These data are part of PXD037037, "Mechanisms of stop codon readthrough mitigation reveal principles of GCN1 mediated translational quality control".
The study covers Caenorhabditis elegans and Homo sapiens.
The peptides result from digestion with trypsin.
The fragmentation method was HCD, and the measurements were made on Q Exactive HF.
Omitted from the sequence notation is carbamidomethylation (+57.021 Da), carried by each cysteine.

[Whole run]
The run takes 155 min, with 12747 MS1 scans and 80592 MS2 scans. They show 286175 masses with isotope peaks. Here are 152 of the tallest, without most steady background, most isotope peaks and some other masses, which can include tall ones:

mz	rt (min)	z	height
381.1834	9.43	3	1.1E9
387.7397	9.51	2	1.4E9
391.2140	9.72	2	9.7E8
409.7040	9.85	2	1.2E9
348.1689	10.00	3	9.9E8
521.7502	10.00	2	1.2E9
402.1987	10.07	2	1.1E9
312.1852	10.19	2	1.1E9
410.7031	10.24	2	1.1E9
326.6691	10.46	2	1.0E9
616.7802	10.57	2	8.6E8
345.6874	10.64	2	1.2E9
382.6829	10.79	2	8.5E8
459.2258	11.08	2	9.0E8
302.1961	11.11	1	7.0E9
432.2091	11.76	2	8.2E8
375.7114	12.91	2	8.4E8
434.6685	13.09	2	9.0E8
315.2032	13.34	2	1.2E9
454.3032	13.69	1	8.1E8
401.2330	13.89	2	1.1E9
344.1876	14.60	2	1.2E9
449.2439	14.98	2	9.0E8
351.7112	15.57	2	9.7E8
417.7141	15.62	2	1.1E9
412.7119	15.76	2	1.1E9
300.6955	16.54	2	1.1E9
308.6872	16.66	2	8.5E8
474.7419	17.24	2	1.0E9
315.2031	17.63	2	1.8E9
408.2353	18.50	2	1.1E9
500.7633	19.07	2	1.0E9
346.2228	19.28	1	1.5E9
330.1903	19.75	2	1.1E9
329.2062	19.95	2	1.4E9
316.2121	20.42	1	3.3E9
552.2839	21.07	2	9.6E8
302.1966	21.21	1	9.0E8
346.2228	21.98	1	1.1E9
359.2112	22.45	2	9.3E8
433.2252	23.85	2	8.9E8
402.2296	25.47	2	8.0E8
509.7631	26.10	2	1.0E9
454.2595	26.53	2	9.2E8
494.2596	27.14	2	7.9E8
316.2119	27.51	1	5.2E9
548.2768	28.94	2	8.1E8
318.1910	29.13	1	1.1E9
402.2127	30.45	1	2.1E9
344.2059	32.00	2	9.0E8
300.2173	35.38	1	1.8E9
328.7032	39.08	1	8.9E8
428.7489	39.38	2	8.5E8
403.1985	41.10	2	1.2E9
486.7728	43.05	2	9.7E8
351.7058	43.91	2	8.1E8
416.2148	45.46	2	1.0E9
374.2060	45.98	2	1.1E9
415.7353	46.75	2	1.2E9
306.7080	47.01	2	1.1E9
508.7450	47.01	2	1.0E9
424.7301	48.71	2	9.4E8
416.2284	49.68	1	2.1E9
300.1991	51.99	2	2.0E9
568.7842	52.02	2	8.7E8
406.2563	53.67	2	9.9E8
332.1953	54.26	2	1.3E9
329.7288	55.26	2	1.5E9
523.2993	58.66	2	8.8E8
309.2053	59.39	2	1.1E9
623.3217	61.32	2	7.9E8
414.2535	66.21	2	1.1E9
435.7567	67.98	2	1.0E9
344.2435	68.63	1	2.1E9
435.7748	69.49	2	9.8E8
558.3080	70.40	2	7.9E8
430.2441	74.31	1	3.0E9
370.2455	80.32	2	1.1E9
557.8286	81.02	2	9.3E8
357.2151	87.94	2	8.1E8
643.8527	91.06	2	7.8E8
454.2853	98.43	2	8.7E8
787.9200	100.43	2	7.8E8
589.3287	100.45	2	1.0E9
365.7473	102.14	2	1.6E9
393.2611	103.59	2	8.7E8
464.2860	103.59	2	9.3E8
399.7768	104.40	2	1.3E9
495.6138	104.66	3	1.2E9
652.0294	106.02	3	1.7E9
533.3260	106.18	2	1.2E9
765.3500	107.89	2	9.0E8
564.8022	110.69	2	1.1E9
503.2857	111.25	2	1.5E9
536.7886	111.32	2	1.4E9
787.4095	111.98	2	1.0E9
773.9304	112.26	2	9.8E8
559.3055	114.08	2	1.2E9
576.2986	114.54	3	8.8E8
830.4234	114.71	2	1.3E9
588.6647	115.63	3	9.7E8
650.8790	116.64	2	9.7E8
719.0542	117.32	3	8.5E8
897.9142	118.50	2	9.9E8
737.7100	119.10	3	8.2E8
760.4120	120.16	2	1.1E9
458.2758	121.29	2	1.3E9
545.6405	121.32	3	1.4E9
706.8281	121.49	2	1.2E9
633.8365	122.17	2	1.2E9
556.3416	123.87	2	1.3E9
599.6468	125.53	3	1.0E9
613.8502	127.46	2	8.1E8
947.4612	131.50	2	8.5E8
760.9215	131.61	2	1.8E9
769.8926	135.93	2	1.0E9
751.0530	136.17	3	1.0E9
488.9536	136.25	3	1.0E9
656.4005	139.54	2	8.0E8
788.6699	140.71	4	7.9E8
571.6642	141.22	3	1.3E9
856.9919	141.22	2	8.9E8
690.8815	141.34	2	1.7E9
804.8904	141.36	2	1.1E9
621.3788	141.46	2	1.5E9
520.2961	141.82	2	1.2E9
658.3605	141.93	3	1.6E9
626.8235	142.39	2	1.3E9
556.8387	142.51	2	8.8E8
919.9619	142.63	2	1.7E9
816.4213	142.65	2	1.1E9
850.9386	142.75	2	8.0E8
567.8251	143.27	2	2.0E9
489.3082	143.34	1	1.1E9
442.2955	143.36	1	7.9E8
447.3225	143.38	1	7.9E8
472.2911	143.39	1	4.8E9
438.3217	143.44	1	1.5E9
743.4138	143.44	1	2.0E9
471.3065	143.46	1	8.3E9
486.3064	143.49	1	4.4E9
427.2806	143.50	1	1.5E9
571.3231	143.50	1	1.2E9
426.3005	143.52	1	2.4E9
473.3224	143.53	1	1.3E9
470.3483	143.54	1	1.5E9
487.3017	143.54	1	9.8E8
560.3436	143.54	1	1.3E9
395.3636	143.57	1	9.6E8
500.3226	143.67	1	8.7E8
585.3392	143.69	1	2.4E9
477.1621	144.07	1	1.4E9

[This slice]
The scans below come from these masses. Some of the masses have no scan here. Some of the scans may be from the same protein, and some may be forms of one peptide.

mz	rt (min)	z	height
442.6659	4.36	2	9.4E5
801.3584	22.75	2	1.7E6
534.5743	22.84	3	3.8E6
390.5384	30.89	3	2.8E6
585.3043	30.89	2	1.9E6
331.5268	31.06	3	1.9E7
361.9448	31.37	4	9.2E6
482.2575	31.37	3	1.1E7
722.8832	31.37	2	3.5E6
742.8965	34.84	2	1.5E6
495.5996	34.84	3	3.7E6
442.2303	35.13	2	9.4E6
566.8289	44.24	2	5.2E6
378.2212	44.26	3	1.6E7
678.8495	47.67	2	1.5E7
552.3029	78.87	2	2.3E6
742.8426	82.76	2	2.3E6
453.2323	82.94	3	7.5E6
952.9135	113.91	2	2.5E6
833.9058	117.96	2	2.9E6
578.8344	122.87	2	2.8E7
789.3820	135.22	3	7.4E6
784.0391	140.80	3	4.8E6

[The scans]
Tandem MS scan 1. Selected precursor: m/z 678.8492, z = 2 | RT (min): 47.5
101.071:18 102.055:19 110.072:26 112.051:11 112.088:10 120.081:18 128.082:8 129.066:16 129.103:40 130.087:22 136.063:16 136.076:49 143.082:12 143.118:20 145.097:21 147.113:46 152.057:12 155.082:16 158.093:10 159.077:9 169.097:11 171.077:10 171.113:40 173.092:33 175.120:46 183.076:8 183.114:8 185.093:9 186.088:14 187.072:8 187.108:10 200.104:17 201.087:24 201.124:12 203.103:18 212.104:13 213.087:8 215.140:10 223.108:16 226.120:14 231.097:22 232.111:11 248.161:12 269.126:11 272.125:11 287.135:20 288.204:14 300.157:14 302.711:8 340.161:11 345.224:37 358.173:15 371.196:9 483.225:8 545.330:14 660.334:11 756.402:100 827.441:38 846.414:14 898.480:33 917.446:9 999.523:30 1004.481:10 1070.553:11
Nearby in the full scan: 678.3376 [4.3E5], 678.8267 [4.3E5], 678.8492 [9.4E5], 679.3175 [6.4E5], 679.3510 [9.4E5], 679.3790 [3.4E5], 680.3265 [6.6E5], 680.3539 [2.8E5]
Potential peptides: {"TANATAAPGAADGLR": "99%"}
From: GB1/RHD3-type G domain-containing protein (atln-1, Q9BMU4)
Annotation: 112.09 [imm R-NH3]; 145.10 [a2]; 155.08 [b2-H2O]; 158.09 [y1-NH3]; 173.09 [b2]; 175.12 [y1]; 200.10 [int(GAA)]; 226.12 [int(APG)]; 269.13 [b3-H2O]; 287.14 [b3]; 288.20 [y2]; 340.16 [b4-H2O]; 345.22 [y3]; 358.17 [b4]; 756.40 [y8]; 827.44 [y9]; 898.48 [y10]; 999.52 [y11]; 1070.55 [y12]

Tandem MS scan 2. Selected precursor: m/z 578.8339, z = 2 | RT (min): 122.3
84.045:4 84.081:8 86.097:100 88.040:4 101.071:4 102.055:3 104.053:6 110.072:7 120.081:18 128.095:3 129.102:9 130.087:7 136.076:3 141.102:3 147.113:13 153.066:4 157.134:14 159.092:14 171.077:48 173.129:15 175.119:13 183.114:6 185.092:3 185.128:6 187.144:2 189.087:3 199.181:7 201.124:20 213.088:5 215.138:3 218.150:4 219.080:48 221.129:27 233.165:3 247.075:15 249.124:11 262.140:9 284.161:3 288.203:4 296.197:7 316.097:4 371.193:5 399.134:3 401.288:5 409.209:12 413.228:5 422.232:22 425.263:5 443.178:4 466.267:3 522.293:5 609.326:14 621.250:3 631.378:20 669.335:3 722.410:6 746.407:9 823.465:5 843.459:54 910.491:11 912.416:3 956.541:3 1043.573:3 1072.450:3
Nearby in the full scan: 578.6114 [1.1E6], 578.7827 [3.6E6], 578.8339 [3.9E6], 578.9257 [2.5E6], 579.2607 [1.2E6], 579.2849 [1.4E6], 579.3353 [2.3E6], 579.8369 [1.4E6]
Potential peptides: {"LSIPDTEILR": "99%"}
From: Eukaryotic translation initiation factor 4E-3 (ife-3, O61955)
Annotation: 84.05 [imm E-H2O]; 86.10 [imm L/I]; 88.04 [imm D]; 102.06 [imm E]; 173.13 [a2]; 175.12 [y1]; 183.11 [b2-H2O]; 185.09 [int(PD-CO)]; 201.12 [b2]; 213.09 [int(PD)]; 288.20 [y2]; 296.20 [b3-H2O]; 401.29 [y3]; 413.23 [y7-H2O^2]; 422.23 [y7^2]; 443.18 [int(PDTE)]; 522.29 [y9^2]; 609.33 [b6-H2O]; 631.38 [y5]; 746.41 [y6]; 843.46 [y7]; 956.54 [y8]; 1043.57 [y9]
Probable co-eluting peptide: TFLIWCNEEDHLR, 3+, precursor 578.28. Ions: 249.12 [b2]; 425.26 [y3]; 669.34 [y5]; 912.42 [y7]; 1072.45 [y8]

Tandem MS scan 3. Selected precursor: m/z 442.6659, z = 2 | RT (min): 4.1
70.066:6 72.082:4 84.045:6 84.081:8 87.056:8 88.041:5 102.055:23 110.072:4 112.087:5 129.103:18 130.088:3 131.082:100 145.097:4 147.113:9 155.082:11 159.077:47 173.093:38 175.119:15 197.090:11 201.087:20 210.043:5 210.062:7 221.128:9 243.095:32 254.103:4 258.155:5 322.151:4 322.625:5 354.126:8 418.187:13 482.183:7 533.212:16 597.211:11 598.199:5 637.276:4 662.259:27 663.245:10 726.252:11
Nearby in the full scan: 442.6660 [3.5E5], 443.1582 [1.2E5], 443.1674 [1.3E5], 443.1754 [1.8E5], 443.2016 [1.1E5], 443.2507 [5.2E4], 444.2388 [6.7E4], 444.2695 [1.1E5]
Potential peptides: unassigned

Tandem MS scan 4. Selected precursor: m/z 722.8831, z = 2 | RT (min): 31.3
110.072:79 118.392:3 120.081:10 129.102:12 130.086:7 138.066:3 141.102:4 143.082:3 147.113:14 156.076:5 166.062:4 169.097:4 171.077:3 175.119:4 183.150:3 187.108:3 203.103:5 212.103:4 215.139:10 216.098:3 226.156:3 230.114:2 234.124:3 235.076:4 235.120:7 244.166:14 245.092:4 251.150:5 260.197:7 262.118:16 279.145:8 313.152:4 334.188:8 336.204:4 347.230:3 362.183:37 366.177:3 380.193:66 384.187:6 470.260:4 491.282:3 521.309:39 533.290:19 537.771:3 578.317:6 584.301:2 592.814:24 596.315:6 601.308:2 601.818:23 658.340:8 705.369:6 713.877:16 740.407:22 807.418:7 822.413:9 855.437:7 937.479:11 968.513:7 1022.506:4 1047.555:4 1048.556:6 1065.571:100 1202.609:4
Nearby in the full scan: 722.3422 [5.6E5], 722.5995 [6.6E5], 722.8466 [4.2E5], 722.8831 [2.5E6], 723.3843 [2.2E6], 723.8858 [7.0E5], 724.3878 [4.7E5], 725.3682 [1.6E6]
Potential peptides: {"EIHPIDNRPEPK": "98%"}
From: Ribosome biogenesis protein BOP1 homolog (Y48B6A.1, Q9U2A9)
Annotation: 110.07 [imm H]; 129.10 [y1-H2O]; 130.09 [y1-NH3]; 147.11 [y1]; 215.14 [a2]; 226.16 [y2-H2O]; 235.12 [int(HP)]; 244.17 [y2]; 251.15 [int(IH)]; 362.18 [b3-H2O]; 380.19 [b3]; 470.26 [y4]; 533.29 [y9^2]; 592.81 [y10-H2O^2]; 596.32 [int(PIDNR)]; 601.31 [b10^2]; 601.82 [y10^2]; 713.88 [prec-H2O^2]; 740.41 [y6]; 855.44 [y7]; 968.51 [y8]; 1047.56 [y9-H2O]; 1048.56 [y9-NH3]; 1065.57 [y9]

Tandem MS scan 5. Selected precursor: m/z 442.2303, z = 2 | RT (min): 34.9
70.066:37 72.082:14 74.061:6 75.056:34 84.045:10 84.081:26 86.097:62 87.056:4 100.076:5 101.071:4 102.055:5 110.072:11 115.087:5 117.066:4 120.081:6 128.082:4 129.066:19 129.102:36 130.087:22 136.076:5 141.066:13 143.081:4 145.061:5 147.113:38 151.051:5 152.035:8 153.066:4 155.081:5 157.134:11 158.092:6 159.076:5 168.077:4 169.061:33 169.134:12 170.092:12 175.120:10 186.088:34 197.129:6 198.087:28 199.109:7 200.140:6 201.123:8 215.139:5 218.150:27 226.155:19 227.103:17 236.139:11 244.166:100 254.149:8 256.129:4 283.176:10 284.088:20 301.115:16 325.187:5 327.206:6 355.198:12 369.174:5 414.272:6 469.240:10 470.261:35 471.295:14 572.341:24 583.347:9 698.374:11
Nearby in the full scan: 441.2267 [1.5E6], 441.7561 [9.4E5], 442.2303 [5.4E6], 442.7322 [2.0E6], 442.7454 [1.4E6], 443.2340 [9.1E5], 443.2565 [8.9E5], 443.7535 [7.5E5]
Potential peptides: {"GQDLPEPK": "99%"}
From: GB1/RHD3-type G domain-containing protein (atln-1, Q9BMU4)
Annotation: 70.07 [imm P]; 84.05 [imm E-H2O]; 84.08 [imm K-NH3]; 86.10 [imm L/I]; 101.07 [imm Q]; 102.06 [imm E]; 129.10 [y1-H2O]; 130.09 [y1-NH3]; 147.11 [y1]; 158.09 [a2]; 168.08 [b2-H2O]; 169.06 [b2-NH3]; 186.09 [b2]; 199.11 [int(PE-CO)]; 226.16 [y2-H2O]; 227.10 [int(PE)]; 244.17 [y2]; 284.09 [b3-NH3]; 301.12 [b3]; 355.20 [y3-H2O]; 470.26 [y4]; 583.35 [y5]; 698.37 [y6]

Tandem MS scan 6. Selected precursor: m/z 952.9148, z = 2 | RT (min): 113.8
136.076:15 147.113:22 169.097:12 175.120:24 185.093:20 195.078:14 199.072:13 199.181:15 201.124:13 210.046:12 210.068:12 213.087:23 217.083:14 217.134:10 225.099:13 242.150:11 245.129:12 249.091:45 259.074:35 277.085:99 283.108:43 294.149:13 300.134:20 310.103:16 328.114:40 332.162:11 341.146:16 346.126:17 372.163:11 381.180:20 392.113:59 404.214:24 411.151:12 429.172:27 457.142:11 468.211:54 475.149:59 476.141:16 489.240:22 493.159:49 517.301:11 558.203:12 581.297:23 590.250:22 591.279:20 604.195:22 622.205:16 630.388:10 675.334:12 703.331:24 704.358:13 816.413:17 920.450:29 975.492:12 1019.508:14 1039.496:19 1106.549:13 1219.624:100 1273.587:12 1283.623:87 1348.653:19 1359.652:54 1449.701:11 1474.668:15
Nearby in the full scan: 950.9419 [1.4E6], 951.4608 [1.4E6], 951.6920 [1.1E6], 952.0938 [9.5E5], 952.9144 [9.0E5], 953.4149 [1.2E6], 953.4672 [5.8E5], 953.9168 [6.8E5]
Potential peptides: {"M(+15.99)EDTEPFSEELLSSM(+15.99)K": "99%"}
From: Guanine nucleotide-binding protein G(o) subunit alpha (goa-1, P51875)
Annotation: 147.11 [y1]; 213.09 [b2-CH4SO]; 249.09 [a2]; 259.07 [b2-H2O]; 277.09 [b2]; 294.15 [y2]; 328.11 [b3-CH4SO]; 332.16 [int(PFS)]; 346.13 [int(EDT)]; 381.18 [y3]; 392.11 [b3]; 404.21 [y4-CH4SO]; 468.21 [y4]; 475.15 [b4-H2O]; 493.16 [b4]; 517.30 [y5-CH4SO]; 558.20 [b5-CH4SO]; 581.30 [y5]; 590.25 [int(PFSEE)]; 604.20 [b5-H2O]; 622.21 [b5]; 703.33 [int(PFSEEL)]; 1039.50 [y9]; 1219.62 [y11-CH4SO]; 1283.62 [y11]

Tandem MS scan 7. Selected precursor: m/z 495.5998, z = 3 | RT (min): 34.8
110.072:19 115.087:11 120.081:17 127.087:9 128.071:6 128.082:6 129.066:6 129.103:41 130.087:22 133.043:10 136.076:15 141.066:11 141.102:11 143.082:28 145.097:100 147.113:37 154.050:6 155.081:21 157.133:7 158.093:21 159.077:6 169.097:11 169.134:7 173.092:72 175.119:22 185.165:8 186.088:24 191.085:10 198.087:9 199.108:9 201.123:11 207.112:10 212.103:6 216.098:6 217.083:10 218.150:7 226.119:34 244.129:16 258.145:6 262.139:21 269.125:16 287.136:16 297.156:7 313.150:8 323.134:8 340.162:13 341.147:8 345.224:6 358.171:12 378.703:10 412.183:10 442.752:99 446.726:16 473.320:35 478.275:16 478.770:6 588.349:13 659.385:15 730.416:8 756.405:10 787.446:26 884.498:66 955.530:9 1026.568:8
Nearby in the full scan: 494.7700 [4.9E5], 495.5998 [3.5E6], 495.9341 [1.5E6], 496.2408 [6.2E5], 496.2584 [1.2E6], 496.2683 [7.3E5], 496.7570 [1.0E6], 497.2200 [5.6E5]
Relative to scan 1, the neutral mass is about 128.09 Da heavier. Recurring here: scan 1's b2, b3 and b4. Shifted by that mass: scan 1's y3 to 473.32 (y4 here), y8 to 884.50 (y9 here), y9 to 955.53 (y10 here), y10 to 1026.57 (y11 here).
Potential peptides: {"TANATAAPGAADGLRK": "99%"}
From: GB1/RHD3-type G domain-containing protein (atln-1, Q9BMU4)
Annotation: 115.09 [int(AA-CO)]; 129.07 [int(GA)]; 129.10 [y1-H2O]; 130.09 [y1-NH3]; 141.10 [int(AP-CO)]; 143.08 [int(AA)]; 145.10 [a2]; 147.11 [y1]; 155.08 [b2-H2O]; 158.09 [int(AN-CO)]; 169.10 [int(AP)]; 173.09 [b2]; 186.09 [int(AN)]; 226.12 [int(APG)]; 244.13 [int(ATA)]; 269.13 [b3-H2O]; 287.14 [b3]; 297.16 [int(AAPG)]; 340.16 [b4-H2O]; 341.15 [b4-NH3]; 358.17 [b4]; 412.18 [int(PGAAD)]; 442.75 [y9^2]; 473.32 [y4]; 478.28 [y10^2]; 588.35 [y5]; 659.39 [y6]; 730.42 [y7]; 787.45 [y8]; 884.50 [y9]; 955.53 [y10]; 1026.57 [y11]

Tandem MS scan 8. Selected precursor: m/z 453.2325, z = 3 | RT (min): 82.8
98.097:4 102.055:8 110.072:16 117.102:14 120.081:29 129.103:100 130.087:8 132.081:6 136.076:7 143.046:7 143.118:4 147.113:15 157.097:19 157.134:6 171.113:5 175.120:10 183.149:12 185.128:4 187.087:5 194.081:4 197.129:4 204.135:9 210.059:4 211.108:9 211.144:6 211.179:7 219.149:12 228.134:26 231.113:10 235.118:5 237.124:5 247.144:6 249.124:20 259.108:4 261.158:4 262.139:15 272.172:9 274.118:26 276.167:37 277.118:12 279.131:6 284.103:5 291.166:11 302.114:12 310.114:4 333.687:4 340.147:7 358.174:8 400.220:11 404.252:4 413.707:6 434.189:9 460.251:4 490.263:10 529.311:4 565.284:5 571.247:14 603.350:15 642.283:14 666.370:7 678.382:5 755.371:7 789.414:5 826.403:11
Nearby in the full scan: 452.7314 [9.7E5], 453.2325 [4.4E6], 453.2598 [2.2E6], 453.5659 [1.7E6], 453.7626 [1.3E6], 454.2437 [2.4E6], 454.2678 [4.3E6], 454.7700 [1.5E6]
Potential peptides: {"TANATAAPGAADGLR as its M+1 isotope": "25%", "TYNYNVLM(+15.99)VPK": "20%", "something else": "55%"}
The fragments do not clearly separate these candidates.
From: GB1/RHD3-type G domain-containing protein (atln-1, Q9BMU4), if the peptide is right
Annotation (best match): 175.12 [y1]; 358.17 [b4]; 460.25 [y4]; 755.37 [b9]; 826.40 [b10]

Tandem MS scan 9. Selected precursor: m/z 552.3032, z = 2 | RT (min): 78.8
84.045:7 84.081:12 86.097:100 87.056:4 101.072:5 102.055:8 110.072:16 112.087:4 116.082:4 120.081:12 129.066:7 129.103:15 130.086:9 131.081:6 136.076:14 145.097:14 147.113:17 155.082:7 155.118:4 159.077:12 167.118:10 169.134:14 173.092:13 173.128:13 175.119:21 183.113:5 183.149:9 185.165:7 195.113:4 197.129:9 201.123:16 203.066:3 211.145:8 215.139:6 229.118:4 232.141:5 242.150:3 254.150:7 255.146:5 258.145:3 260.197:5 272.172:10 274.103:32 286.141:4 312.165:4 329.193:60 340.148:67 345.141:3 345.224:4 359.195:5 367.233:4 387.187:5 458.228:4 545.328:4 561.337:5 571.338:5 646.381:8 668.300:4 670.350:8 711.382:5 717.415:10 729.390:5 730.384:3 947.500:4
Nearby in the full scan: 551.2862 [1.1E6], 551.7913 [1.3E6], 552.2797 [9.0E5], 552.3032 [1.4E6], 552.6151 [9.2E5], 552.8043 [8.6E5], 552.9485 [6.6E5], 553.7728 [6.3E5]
Potential peptides: {"TGDLATGDIIK": "99%"}
From: Glutamate-rich WD repeat-containing protein 1 (grwd-1, Q9N393)
Annotation: 84.08 [imm K-NH3]; 86.10 [imm L/I]; 129.10 [y1-H2O]; 130.09 [y1-NH3]; 131.08 [a2]; 147.11 [y1]; 159.08 [b2]; 260.20 [y2]; 274.10 [b3]; 286.14 [int(GDL)]; 345.14 [int(ATGD)]; 359.20 [a4]; 387.19 [b4]; 458.23 [b5]; 545.33 [y5]; 646.38 [y6]; 717.42 [y7]

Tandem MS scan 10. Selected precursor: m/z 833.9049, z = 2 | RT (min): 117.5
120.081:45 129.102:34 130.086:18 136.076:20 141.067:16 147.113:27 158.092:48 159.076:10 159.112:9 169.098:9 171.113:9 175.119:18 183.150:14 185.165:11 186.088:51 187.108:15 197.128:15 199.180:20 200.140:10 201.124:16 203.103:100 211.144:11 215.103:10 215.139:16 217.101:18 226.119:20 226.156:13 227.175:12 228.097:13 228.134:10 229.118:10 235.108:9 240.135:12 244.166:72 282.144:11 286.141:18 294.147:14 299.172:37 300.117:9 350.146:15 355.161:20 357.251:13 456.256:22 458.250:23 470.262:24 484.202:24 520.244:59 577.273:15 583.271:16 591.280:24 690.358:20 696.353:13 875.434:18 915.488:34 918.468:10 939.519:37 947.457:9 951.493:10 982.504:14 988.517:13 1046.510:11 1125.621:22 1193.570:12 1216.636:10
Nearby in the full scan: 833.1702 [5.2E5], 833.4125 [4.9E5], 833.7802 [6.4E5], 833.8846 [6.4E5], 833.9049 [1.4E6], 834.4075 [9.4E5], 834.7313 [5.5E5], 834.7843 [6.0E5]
Potential peptides: {"FSASEVVDAAVAPEM(+15.99)K": "99%"}
From: Transmembrane protein 70 homolog, mitochondrial (CELE_F32D8.5, Q9U3H0)
Annotation: 120.08 [imm F]; 129.10 [y1-H2O]; 130.09 [y1-NH3]; 147.11 [y1]; 217.10 [b2-H2O]; 235.11 [b2]; 294.15 [y2]; 520.24 [y4]; 591.28 [y5]; 690.36 [y6]; 947.46 [y9]; 1046.51 [y10]

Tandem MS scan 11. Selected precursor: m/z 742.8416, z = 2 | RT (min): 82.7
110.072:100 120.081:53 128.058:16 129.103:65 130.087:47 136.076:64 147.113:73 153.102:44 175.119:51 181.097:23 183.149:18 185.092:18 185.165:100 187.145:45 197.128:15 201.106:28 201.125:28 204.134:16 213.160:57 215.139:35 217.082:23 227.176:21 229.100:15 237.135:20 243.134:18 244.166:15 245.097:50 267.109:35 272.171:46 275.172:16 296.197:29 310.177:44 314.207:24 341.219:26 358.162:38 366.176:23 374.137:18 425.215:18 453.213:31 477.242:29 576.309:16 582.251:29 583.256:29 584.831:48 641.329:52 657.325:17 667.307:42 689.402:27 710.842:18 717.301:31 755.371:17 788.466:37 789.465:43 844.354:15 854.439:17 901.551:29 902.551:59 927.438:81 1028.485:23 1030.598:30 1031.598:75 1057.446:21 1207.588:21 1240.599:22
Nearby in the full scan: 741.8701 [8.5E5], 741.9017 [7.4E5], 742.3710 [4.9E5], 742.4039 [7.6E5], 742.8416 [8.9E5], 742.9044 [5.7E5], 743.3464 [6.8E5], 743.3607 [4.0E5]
Potential peptides: {"PM(+15.99)EEQVNPSFYK": "80%", "P(+15.99)MEEQVNPSFYK": "20%"}
Positional isomers that this scan does not fully resolve.
From: Glutamate dehydrogenase (gdh-1, Q23621)
Annotation (best match): 120.08 [imm F]; 129.10 [y1-H2O]; 130.09 [y1-NH3]; 136.08 [imm Y]; 147.11 [y1]; 181.10 [b2-CH4SO]; 245.10 [b2]; 310.18 [y2]; 374.14 [b3]; 641.33 [y5]; 710.84 [prec-CH4SO^2]; 755.37 [y6]; 844.35 [b7]; 854.44 [y7]; 1240.60 [y10]

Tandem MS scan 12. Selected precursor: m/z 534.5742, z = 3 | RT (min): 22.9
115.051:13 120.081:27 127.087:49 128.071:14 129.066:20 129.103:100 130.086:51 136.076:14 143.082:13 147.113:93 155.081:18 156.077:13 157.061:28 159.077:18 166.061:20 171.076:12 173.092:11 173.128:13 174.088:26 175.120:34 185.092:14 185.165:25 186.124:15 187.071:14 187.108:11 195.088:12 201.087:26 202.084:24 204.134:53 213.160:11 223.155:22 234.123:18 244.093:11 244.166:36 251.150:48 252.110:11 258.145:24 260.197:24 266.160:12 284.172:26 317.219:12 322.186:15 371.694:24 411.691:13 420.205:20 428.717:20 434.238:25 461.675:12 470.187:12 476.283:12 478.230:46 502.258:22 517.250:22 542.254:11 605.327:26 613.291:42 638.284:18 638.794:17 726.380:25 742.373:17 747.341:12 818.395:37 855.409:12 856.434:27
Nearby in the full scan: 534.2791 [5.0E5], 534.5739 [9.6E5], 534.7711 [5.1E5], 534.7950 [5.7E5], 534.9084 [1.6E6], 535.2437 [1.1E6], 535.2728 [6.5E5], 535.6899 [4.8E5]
Potential peptides: {"NSGENSSAEIAEEHK": "99%"}
From: SRF-dependent transcription regulation-associated protein (C03H5.3, O16657)
Annotation: 129.10 [y1-H2O]; 130.09 [y1-NH3]; 147.11 [y1]; 174.09 [a2]; 202.08 [b2]; 266.16 [y2-H2O]; 284.17 [y2]; 542.25 [y4]; 613.29 [y5]; 726.38 [y6]; 855.41 [y7]

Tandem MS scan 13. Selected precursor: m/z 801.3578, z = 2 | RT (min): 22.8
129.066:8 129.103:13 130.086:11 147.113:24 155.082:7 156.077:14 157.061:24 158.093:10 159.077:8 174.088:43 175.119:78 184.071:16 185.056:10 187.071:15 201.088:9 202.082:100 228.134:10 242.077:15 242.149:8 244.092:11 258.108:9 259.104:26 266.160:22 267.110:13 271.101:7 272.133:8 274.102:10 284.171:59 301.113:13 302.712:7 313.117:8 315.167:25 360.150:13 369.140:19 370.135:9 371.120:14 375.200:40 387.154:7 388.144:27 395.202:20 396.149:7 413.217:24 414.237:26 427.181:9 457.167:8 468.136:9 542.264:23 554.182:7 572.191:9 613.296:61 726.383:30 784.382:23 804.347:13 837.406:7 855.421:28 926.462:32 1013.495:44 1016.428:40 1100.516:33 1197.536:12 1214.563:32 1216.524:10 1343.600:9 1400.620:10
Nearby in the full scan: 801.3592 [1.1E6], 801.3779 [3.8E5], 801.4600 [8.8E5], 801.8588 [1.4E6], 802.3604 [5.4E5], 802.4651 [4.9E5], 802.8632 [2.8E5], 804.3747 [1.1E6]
Same neutral mass as scan 12, in a different charge state and at about the same time. The peaks in common include that scan's b2, y1, y2, y4, y5, y6 and y7.
Potential peptides: {"NSGENSSAEIAEEHK": "99%"}
From: SRF-dependent transcription regulation-associated protein (C03H5.3, O16657)
Annotation: 129.10 [y1-H2O]; 130.09 [y1-NH3]; 147.11 [y1]; 159.08 [int(SA)]; 174.09 [a2]; 184.07 [b2-H2O]; 185.06 [b2-NH3]; 187.07 [int(GE)]; 201.09 [int(AE)]; 202.08 [b2]; 242.08 [b3-NH3]; 244.09 [int(EN)]; 259.10 [b3]; 266.16 [y2-H2O]; 267.11 [int(EH)]; 274.10 [int(SGE)]; 284.17 [y2]; 301.11 [int(GEN)]; 360.15 [a4]; 370.14 [b4-H2O]; 371.12 [b4-NH3]; 388.14 [b4]; 395.20 [y3-H2O]; 396.15 [int(EEH)]; 413.22 [y3]; 542.26 [y4]; 572.19 [b6-NH3]; 613.30 [y5]; 726.38 [y6]; 837.41 [y7-H2O]; 855.42 [y7]; 926.46 [y8]; 1013.50 [y9]; 1100.52 [y10]; 1197.54 [y11-NH3]; 1214.56 [y11]; 1343.60 [y12]; 1400.62 [y13]

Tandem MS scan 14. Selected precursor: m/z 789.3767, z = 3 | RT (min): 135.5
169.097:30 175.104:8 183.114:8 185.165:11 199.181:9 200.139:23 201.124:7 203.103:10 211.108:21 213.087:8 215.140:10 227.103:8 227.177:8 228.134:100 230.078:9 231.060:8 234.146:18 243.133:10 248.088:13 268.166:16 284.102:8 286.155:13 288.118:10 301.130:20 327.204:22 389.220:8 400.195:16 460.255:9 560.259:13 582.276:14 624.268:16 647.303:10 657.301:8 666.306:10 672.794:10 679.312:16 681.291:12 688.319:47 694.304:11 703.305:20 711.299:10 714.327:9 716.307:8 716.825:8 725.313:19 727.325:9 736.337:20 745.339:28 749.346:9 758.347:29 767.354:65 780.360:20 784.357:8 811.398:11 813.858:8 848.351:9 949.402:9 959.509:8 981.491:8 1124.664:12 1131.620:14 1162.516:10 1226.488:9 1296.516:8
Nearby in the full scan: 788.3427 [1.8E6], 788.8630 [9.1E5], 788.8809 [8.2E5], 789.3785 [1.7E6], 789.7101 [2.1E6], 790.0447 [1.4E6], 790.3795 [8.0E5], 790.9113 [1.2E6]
Potential peptides: {"VQVWNITDALNYTHGM(+15.99)SGESK": "90%"}
From: Glutamate-rich WD repeat-containing protein 1 (grwd-1, Q9N393)
Annotation: 200.14 [a2]; 211.11 [b2-NH3]; 228.13 [b2]; 234.15 [y2]; 288.12 [int(TDA)]; 327.20 [b3]; 400.20 [int(VWN)]; 647.30 [y7-CH4SO]; 711.30 [y7]; 784.36 [y8-CH4SO]; 813.86 [y15^2]; 848.35 [y8]; 949.40 [y9]; 1162.52 [y11-CH4SO]

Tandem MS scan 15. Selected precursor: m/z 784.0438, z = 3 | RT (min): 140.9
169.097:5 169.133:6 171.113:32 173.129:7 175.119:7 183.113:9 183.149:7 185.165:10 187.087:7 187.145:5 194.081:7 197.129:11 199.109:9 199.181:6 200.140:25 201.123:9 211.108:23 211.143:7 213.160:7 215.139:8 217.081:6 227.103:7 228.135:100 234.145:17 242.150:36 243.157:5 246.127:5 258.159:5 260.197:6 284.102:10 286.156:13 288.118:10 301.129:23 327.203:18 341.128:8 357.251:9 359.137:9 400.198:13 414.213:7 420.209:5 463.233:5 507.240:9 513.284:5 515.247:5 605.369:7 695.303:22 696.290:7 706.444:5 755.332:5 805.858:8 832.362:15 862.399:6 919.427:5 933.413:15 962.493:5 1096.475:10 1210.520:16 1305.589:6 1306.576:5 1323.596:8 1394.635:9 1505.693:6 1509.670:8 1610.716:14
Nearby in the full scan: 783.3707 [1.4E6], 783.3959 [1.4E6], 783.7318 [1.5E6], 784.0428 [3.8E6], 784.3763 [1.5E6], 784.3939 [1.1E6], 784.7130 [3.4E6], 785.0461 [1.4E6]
Compared with scan 14, this peptide measures about 16.00 Da lighter. Shared peaks include scan 14's b2, b3 and y2. Shifted by that mass, divided by the ion's charge: that scan's y7 to 695.30, y8 to 832.36, y9 to 933.41, y15^2 to 805.86.
Potential peptides: {"VQVWNITDALNYTHGMSGESK": "99%"}
From: Glutamate-rich WD repeat-containing protein 1 (grwd-1, Q9N393)
Annotation: 187.15 [int(IT-CO)]; 197.13 [int(IT-H2O)]; 200.14 [a2]; 211.11 [b2-NH3]; 215.14 [int(IT)]; 217.08 [int(TD)]; 228.14 [b2]; 234.15 [y2]; 258.16 [int(VW-CO)]; 286.16 [int(VW)]; 288.12 [int(TDA)]; 301.13 [int(WN)]; 327.20 [b3]; 400.20 [int(VWN)]; 414.21 [int(QVW)]; 420.21 [y4]; 507.24 [y5]; 513.28 [b4]; 695.30 [y7]; 755.33 [y14^2]; 805.86 [y15^2]; 832.36 [y8]; 862.40 [y16^2]; 919.43 [y17^2]; 933.41 [y9]; 1096.48 [y10]; 1210.52 [y11]; 1305.59 [y12-H2O]; 1306.58 [y12-NH3]; 1323.60 [y12]; 1394.64 [y13]; 1509.67 [y14]; 1610.72 [y15]

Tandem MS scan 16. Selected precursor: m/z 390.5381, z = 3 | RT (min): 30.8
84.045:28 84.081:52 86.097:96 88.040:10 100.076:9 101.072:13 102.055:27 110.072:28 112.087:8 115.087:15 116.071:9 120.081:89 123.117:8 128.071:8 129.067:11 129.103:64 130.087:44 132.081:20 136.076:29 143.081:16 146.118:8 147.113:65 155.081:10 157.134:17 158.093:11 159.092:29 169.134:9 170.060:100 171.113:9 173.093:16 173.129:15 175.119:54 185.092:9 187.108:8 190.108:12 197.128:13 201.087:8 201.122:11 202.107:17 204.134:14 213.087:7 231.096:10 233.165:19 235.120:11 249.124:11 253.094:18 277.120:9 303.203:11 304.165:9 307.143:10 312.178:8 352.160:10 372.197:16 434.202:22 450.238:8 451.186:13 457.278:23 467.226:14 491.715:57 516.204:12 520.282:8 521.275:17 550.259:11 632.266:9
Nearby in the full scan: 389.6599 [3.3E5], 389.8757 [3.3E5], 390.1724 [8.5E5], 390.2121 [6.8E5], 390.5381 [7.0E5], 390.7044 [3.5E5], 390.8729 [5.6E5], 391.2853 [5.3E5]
Potential peptides: {"TPHDVVAM(+15.99)GVK": "99%"}
From: Transmembrane protein 70 homolog, mitochondrial (CELE_F32D8.5, Q9U3H0)
Annotation: 84.08 [imm K-NH3]; 88.04 [imm D]; 110.07 [imm H]; 129.10 [y1-H2O]; 130.09 [y1-NH3]; 147.11 [y1]; 171.11 [a2]; 303.20 [y3]; 434.20 [b8^2]; 450.24 [y4]; 451.19 [b4]; 457.28 [y5-CH4SO]; 521.28 [y5]; 550.26 [b5]

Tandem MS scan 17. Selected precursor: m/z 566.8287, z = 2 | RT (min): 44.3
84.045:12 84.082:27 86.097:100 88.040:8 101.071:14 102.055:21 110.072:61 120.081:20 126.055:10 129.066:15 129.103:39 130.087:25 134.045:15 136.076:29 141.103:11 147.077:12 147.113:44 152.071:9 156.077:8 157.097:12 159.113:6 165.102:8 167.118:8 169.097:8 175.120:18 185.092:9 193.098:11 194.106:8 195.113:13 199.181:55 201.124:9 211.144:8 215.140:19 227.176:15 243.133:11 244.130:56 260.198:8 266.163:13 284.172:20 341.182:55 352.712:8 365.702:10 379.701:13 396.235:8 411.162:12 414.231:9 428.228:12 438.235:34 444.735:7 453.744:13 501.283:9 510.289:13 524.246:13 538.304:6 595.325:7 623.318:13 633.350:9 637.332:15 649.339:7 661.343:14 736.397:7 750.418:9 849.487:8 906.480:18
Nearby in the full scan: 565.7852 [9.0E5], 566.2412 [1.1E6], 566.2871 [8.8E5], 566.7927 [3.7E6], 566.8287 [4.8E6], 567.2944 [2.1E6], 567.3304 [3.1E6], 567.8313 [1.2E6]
Potential peptides: {"LLDSHALVHK": "99%"}
From: GB1/RHD3-type G domain-containing protein (atln-1, Q9BMU4)
Annotation: 84.08 [imm K-NH3]; 86.10 [imm L/I]; 88.04 [imm D]; 110.07 [imm H]; 129.10 [y1-H2O]; 130.09 [y1-NH3]; 147.11 [y1]; 199.18 [a2]; 227.18 [b2]; 266.16 [y2-H2O]; 284.17 [y2]; 352.71 [y6^2]; 396.24 [y7^2]; 411.16 [int(DSHA)]; 444.74 [y8-H2O^2]; 453.74 [y8^2]; 501.28 [y9-H2O^2]; 510.29 [y9^2]; 637.33 [b6]; 750.42 [b7]; 849.49 [b8]; 906.48 [y8]

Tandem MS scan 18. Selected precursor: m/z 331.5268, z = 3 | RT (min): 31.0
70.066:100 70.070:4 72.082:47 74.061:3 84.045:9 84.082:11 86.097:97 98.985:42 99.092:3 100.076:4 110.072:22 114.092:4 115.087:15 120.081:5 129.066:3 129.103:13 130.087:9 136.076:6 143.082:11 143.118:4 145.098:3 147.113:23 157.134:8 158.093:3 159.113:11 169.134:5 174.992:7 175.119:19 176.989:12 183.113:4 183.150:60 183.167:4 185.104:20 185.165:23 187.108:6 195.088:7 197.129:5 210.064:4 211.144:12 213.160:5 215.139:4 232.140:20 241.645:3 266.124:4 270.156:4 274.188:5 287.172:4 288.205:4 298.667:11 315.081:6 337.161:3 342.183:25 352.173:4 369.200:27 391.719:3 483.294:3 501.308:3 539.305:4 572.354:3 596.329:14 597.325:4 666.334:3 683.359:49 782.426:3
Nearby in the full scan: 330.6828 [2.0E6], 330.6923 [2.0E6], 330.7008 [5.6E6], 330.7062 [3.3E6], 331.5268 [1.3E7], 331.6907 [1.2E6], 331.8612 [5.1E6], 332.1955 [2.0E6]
Potential peptides: {"PIVSGGIHGR": "99%"}
From: Glutamate dehydrogenase (gdh-1, Q23621)
Annotation: 70.07 [imm P]; 72.08 [imm V]; 86.10 [imm L/I]; 110.07 [imm H]; 158.09 [y1-NH3]; 159.11 [int(VS-CO)]; 175.12 [y1]; 183.15 [a2]; 185.10 [y3^2]; 185.17 [int(IV-CO)]; 187.11 [int(VS)]; 195.09 [int(HG)]; 211.14 [b2]; 213.16 [int(IV)]; 232.14 [y2]; 241.65 [y4^2]; 270.16 [y5^2]; 298.67 [y6^2]; 342.18 [y7^2]; 352.17 [y3-NH3]; 369.20 [y3]; 391.72 [y8^2]; 539.31 [y5]; 596.33 [y6]; 666.33 [y7-NH3]; 683.36 [y7]; 782.43 [y8]

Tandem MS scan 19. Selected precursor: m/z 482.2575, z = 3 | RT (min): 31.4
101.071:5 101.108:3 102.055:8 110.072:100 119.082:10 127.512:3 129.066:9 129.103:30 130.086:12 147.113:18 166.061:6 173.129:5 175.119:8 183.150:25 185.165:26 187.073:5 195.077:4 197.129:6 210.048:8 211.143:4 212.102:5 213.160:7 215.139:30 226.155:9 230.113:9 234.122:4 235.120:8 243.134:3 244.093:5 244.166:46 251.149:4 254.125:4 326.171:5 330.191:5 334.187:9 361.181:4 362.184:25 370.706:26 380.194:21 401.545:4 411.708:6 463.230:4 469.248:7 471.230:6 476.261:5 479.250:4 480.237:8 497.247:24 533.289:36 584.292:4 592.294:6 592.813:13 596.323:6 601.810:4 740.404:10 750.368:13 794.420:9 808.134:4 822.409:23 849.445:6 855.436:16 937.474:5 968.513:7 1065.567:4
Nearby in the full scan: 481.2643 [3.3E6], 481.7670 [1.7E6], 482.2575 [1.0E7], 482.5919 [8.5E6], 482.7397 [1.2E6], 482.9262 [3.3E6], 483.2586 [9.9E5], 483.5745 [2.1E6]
Same neutral mass as scan 4, at another charge and at about the same time. The peaks in common include that scan's y1, y2, y6, y7, y8, y9, y9^2 and y10^2.
Potential peptides: {"EIHPIDNRPEPK": "99%"}
From: Ribosome biogenesis protein BOP1 homolog (Y48B6A.1, Q9U2A9)
Annotation: 101.11 [imm K]; 102.06 [a1]; 110.07 [imm H]; 129.10 [y1-H2O]; 130.09 [y1-NH3]; 147.11 [y1]; 183.15 [int(PI-CO)]; 211.14 [int(PI)]; 215.14 [a2]; 226.16 [y2-H2O]; 235.12 [int(HP)]; 243.13 [b2]; 244.17 [y2]; 251.15 [int(IH)]; 326.17 [int(PID)]; 362.18 [b3-H2O]; 370.71 [y6^2]; 380.19 [b3]; 401.55 [y10^3]; 463.23 [int(HPID)]; 476.26 [prec-H2O^3]; 479.25 [b8-H2O^2]; 497.25 [int(NRPE)]; 533.29 [y9^2]; 592.29 [b10-H2O^2]; 592.81 [y10-H2O^2]; 601.81 [y10^2]; 740.40 [y6]; 855.44 [y7]; 968.51 [y8]; 1065.57 [y9]

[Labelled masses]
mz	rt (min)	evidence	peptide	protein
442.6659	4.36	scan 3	unlabelled	-
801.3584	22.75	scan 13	NSGENSSAEIAEEHK	C03H5.3
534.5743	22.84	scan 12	NSGENSSAEIAEEHK	C03H5.3
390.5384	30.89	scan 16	TPHDVVAM(+15.99)GVK	Transmembrane protein 70 homolog, mitochondrial (Q9U3H0)
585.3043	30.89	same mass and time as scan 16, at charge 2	TPHDVVAM(+15.99)GVK	Transmembrane protein 70 homolog, mitochondrial (Q9U3H0)
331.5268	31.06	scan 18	PIVSGGIHGR	gdh-1
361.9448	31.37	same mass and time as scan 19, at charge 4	EIHPIDNRPEPK	Y48B6A.1
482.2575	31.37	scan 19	EIHPIDNRPEPK	Y48B6A.1
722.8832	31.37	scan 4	EIHPIDNRPEPK	Y48B6A.1
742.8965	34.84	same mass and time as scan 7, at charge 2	TANATAAPGAADGLRK	atln-1
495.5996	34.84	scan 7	TANATAAPGAADGLRK	atln-1
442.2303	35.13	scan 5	GQDLPEPK	atln-1
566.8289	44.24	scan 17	LLDSHALVHK	atln-1
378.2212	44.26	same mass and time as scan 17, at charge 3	LLDSHALVHK	atln-1
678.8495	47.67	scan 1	TANATAAPGAADGLR	atln-1
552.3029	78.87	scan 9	TGDLATGDIIK	grwd-1
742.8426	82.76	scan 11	PM(+15.99)EEQVNPSFYK (site uncertain)	gdh-1
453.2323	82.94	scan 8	TANATAAPGAADGLR as its M+1 isotope (only a guess)	atln-1, if the peptide is right
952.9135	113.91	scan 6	M(+15.99)EDTEPFSEELLSSM(+15.99)K	goa-1
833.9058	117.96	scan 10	FSASEVVDAAVAPEM(+15.99)K	Transmembrane protein 70 homolog, mitochondrial (Q9U3H0)
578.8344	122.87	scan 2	LSIPDTEILR	ife-3
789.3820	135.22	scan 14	VQVWNITDALNYTHGM(+15.99)SGESK	grwd-1
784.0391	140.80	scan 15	VQVWNITDALNYTHGMSGESK	grwd-1

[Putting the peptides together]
- Scans 1, 5, 7 and 17: 4 peptides of GB1/RHD3-type G domain-containing protein (atln-1, Q9BMU4). These scans cover residues 315-324, 349-356 and 556-571 of its 573 residues. Scan 8 may belong here too.
- Scans 9, 14 and 15: 2 peptides of Glutamate-rich WD repeat-containing protein 1 (grwd-1, Q9N393). These scans cover residues 191-211 and 241-251 of its 453 residues.
- Scans 10 and 16: 2 peptides of Transmembrane protein 70 homolog, mitochondrial (CELE_F32D8.5, Q9U3H0). These scans cover residues 66-76 and 167-182 of its 227 residues.
- Scans 11 and 18: 2 peptides of Glutamate dehydrogenase (gdh-1, Q23621). These scans cover residues 34-45 and 237-246 of its 536 residues.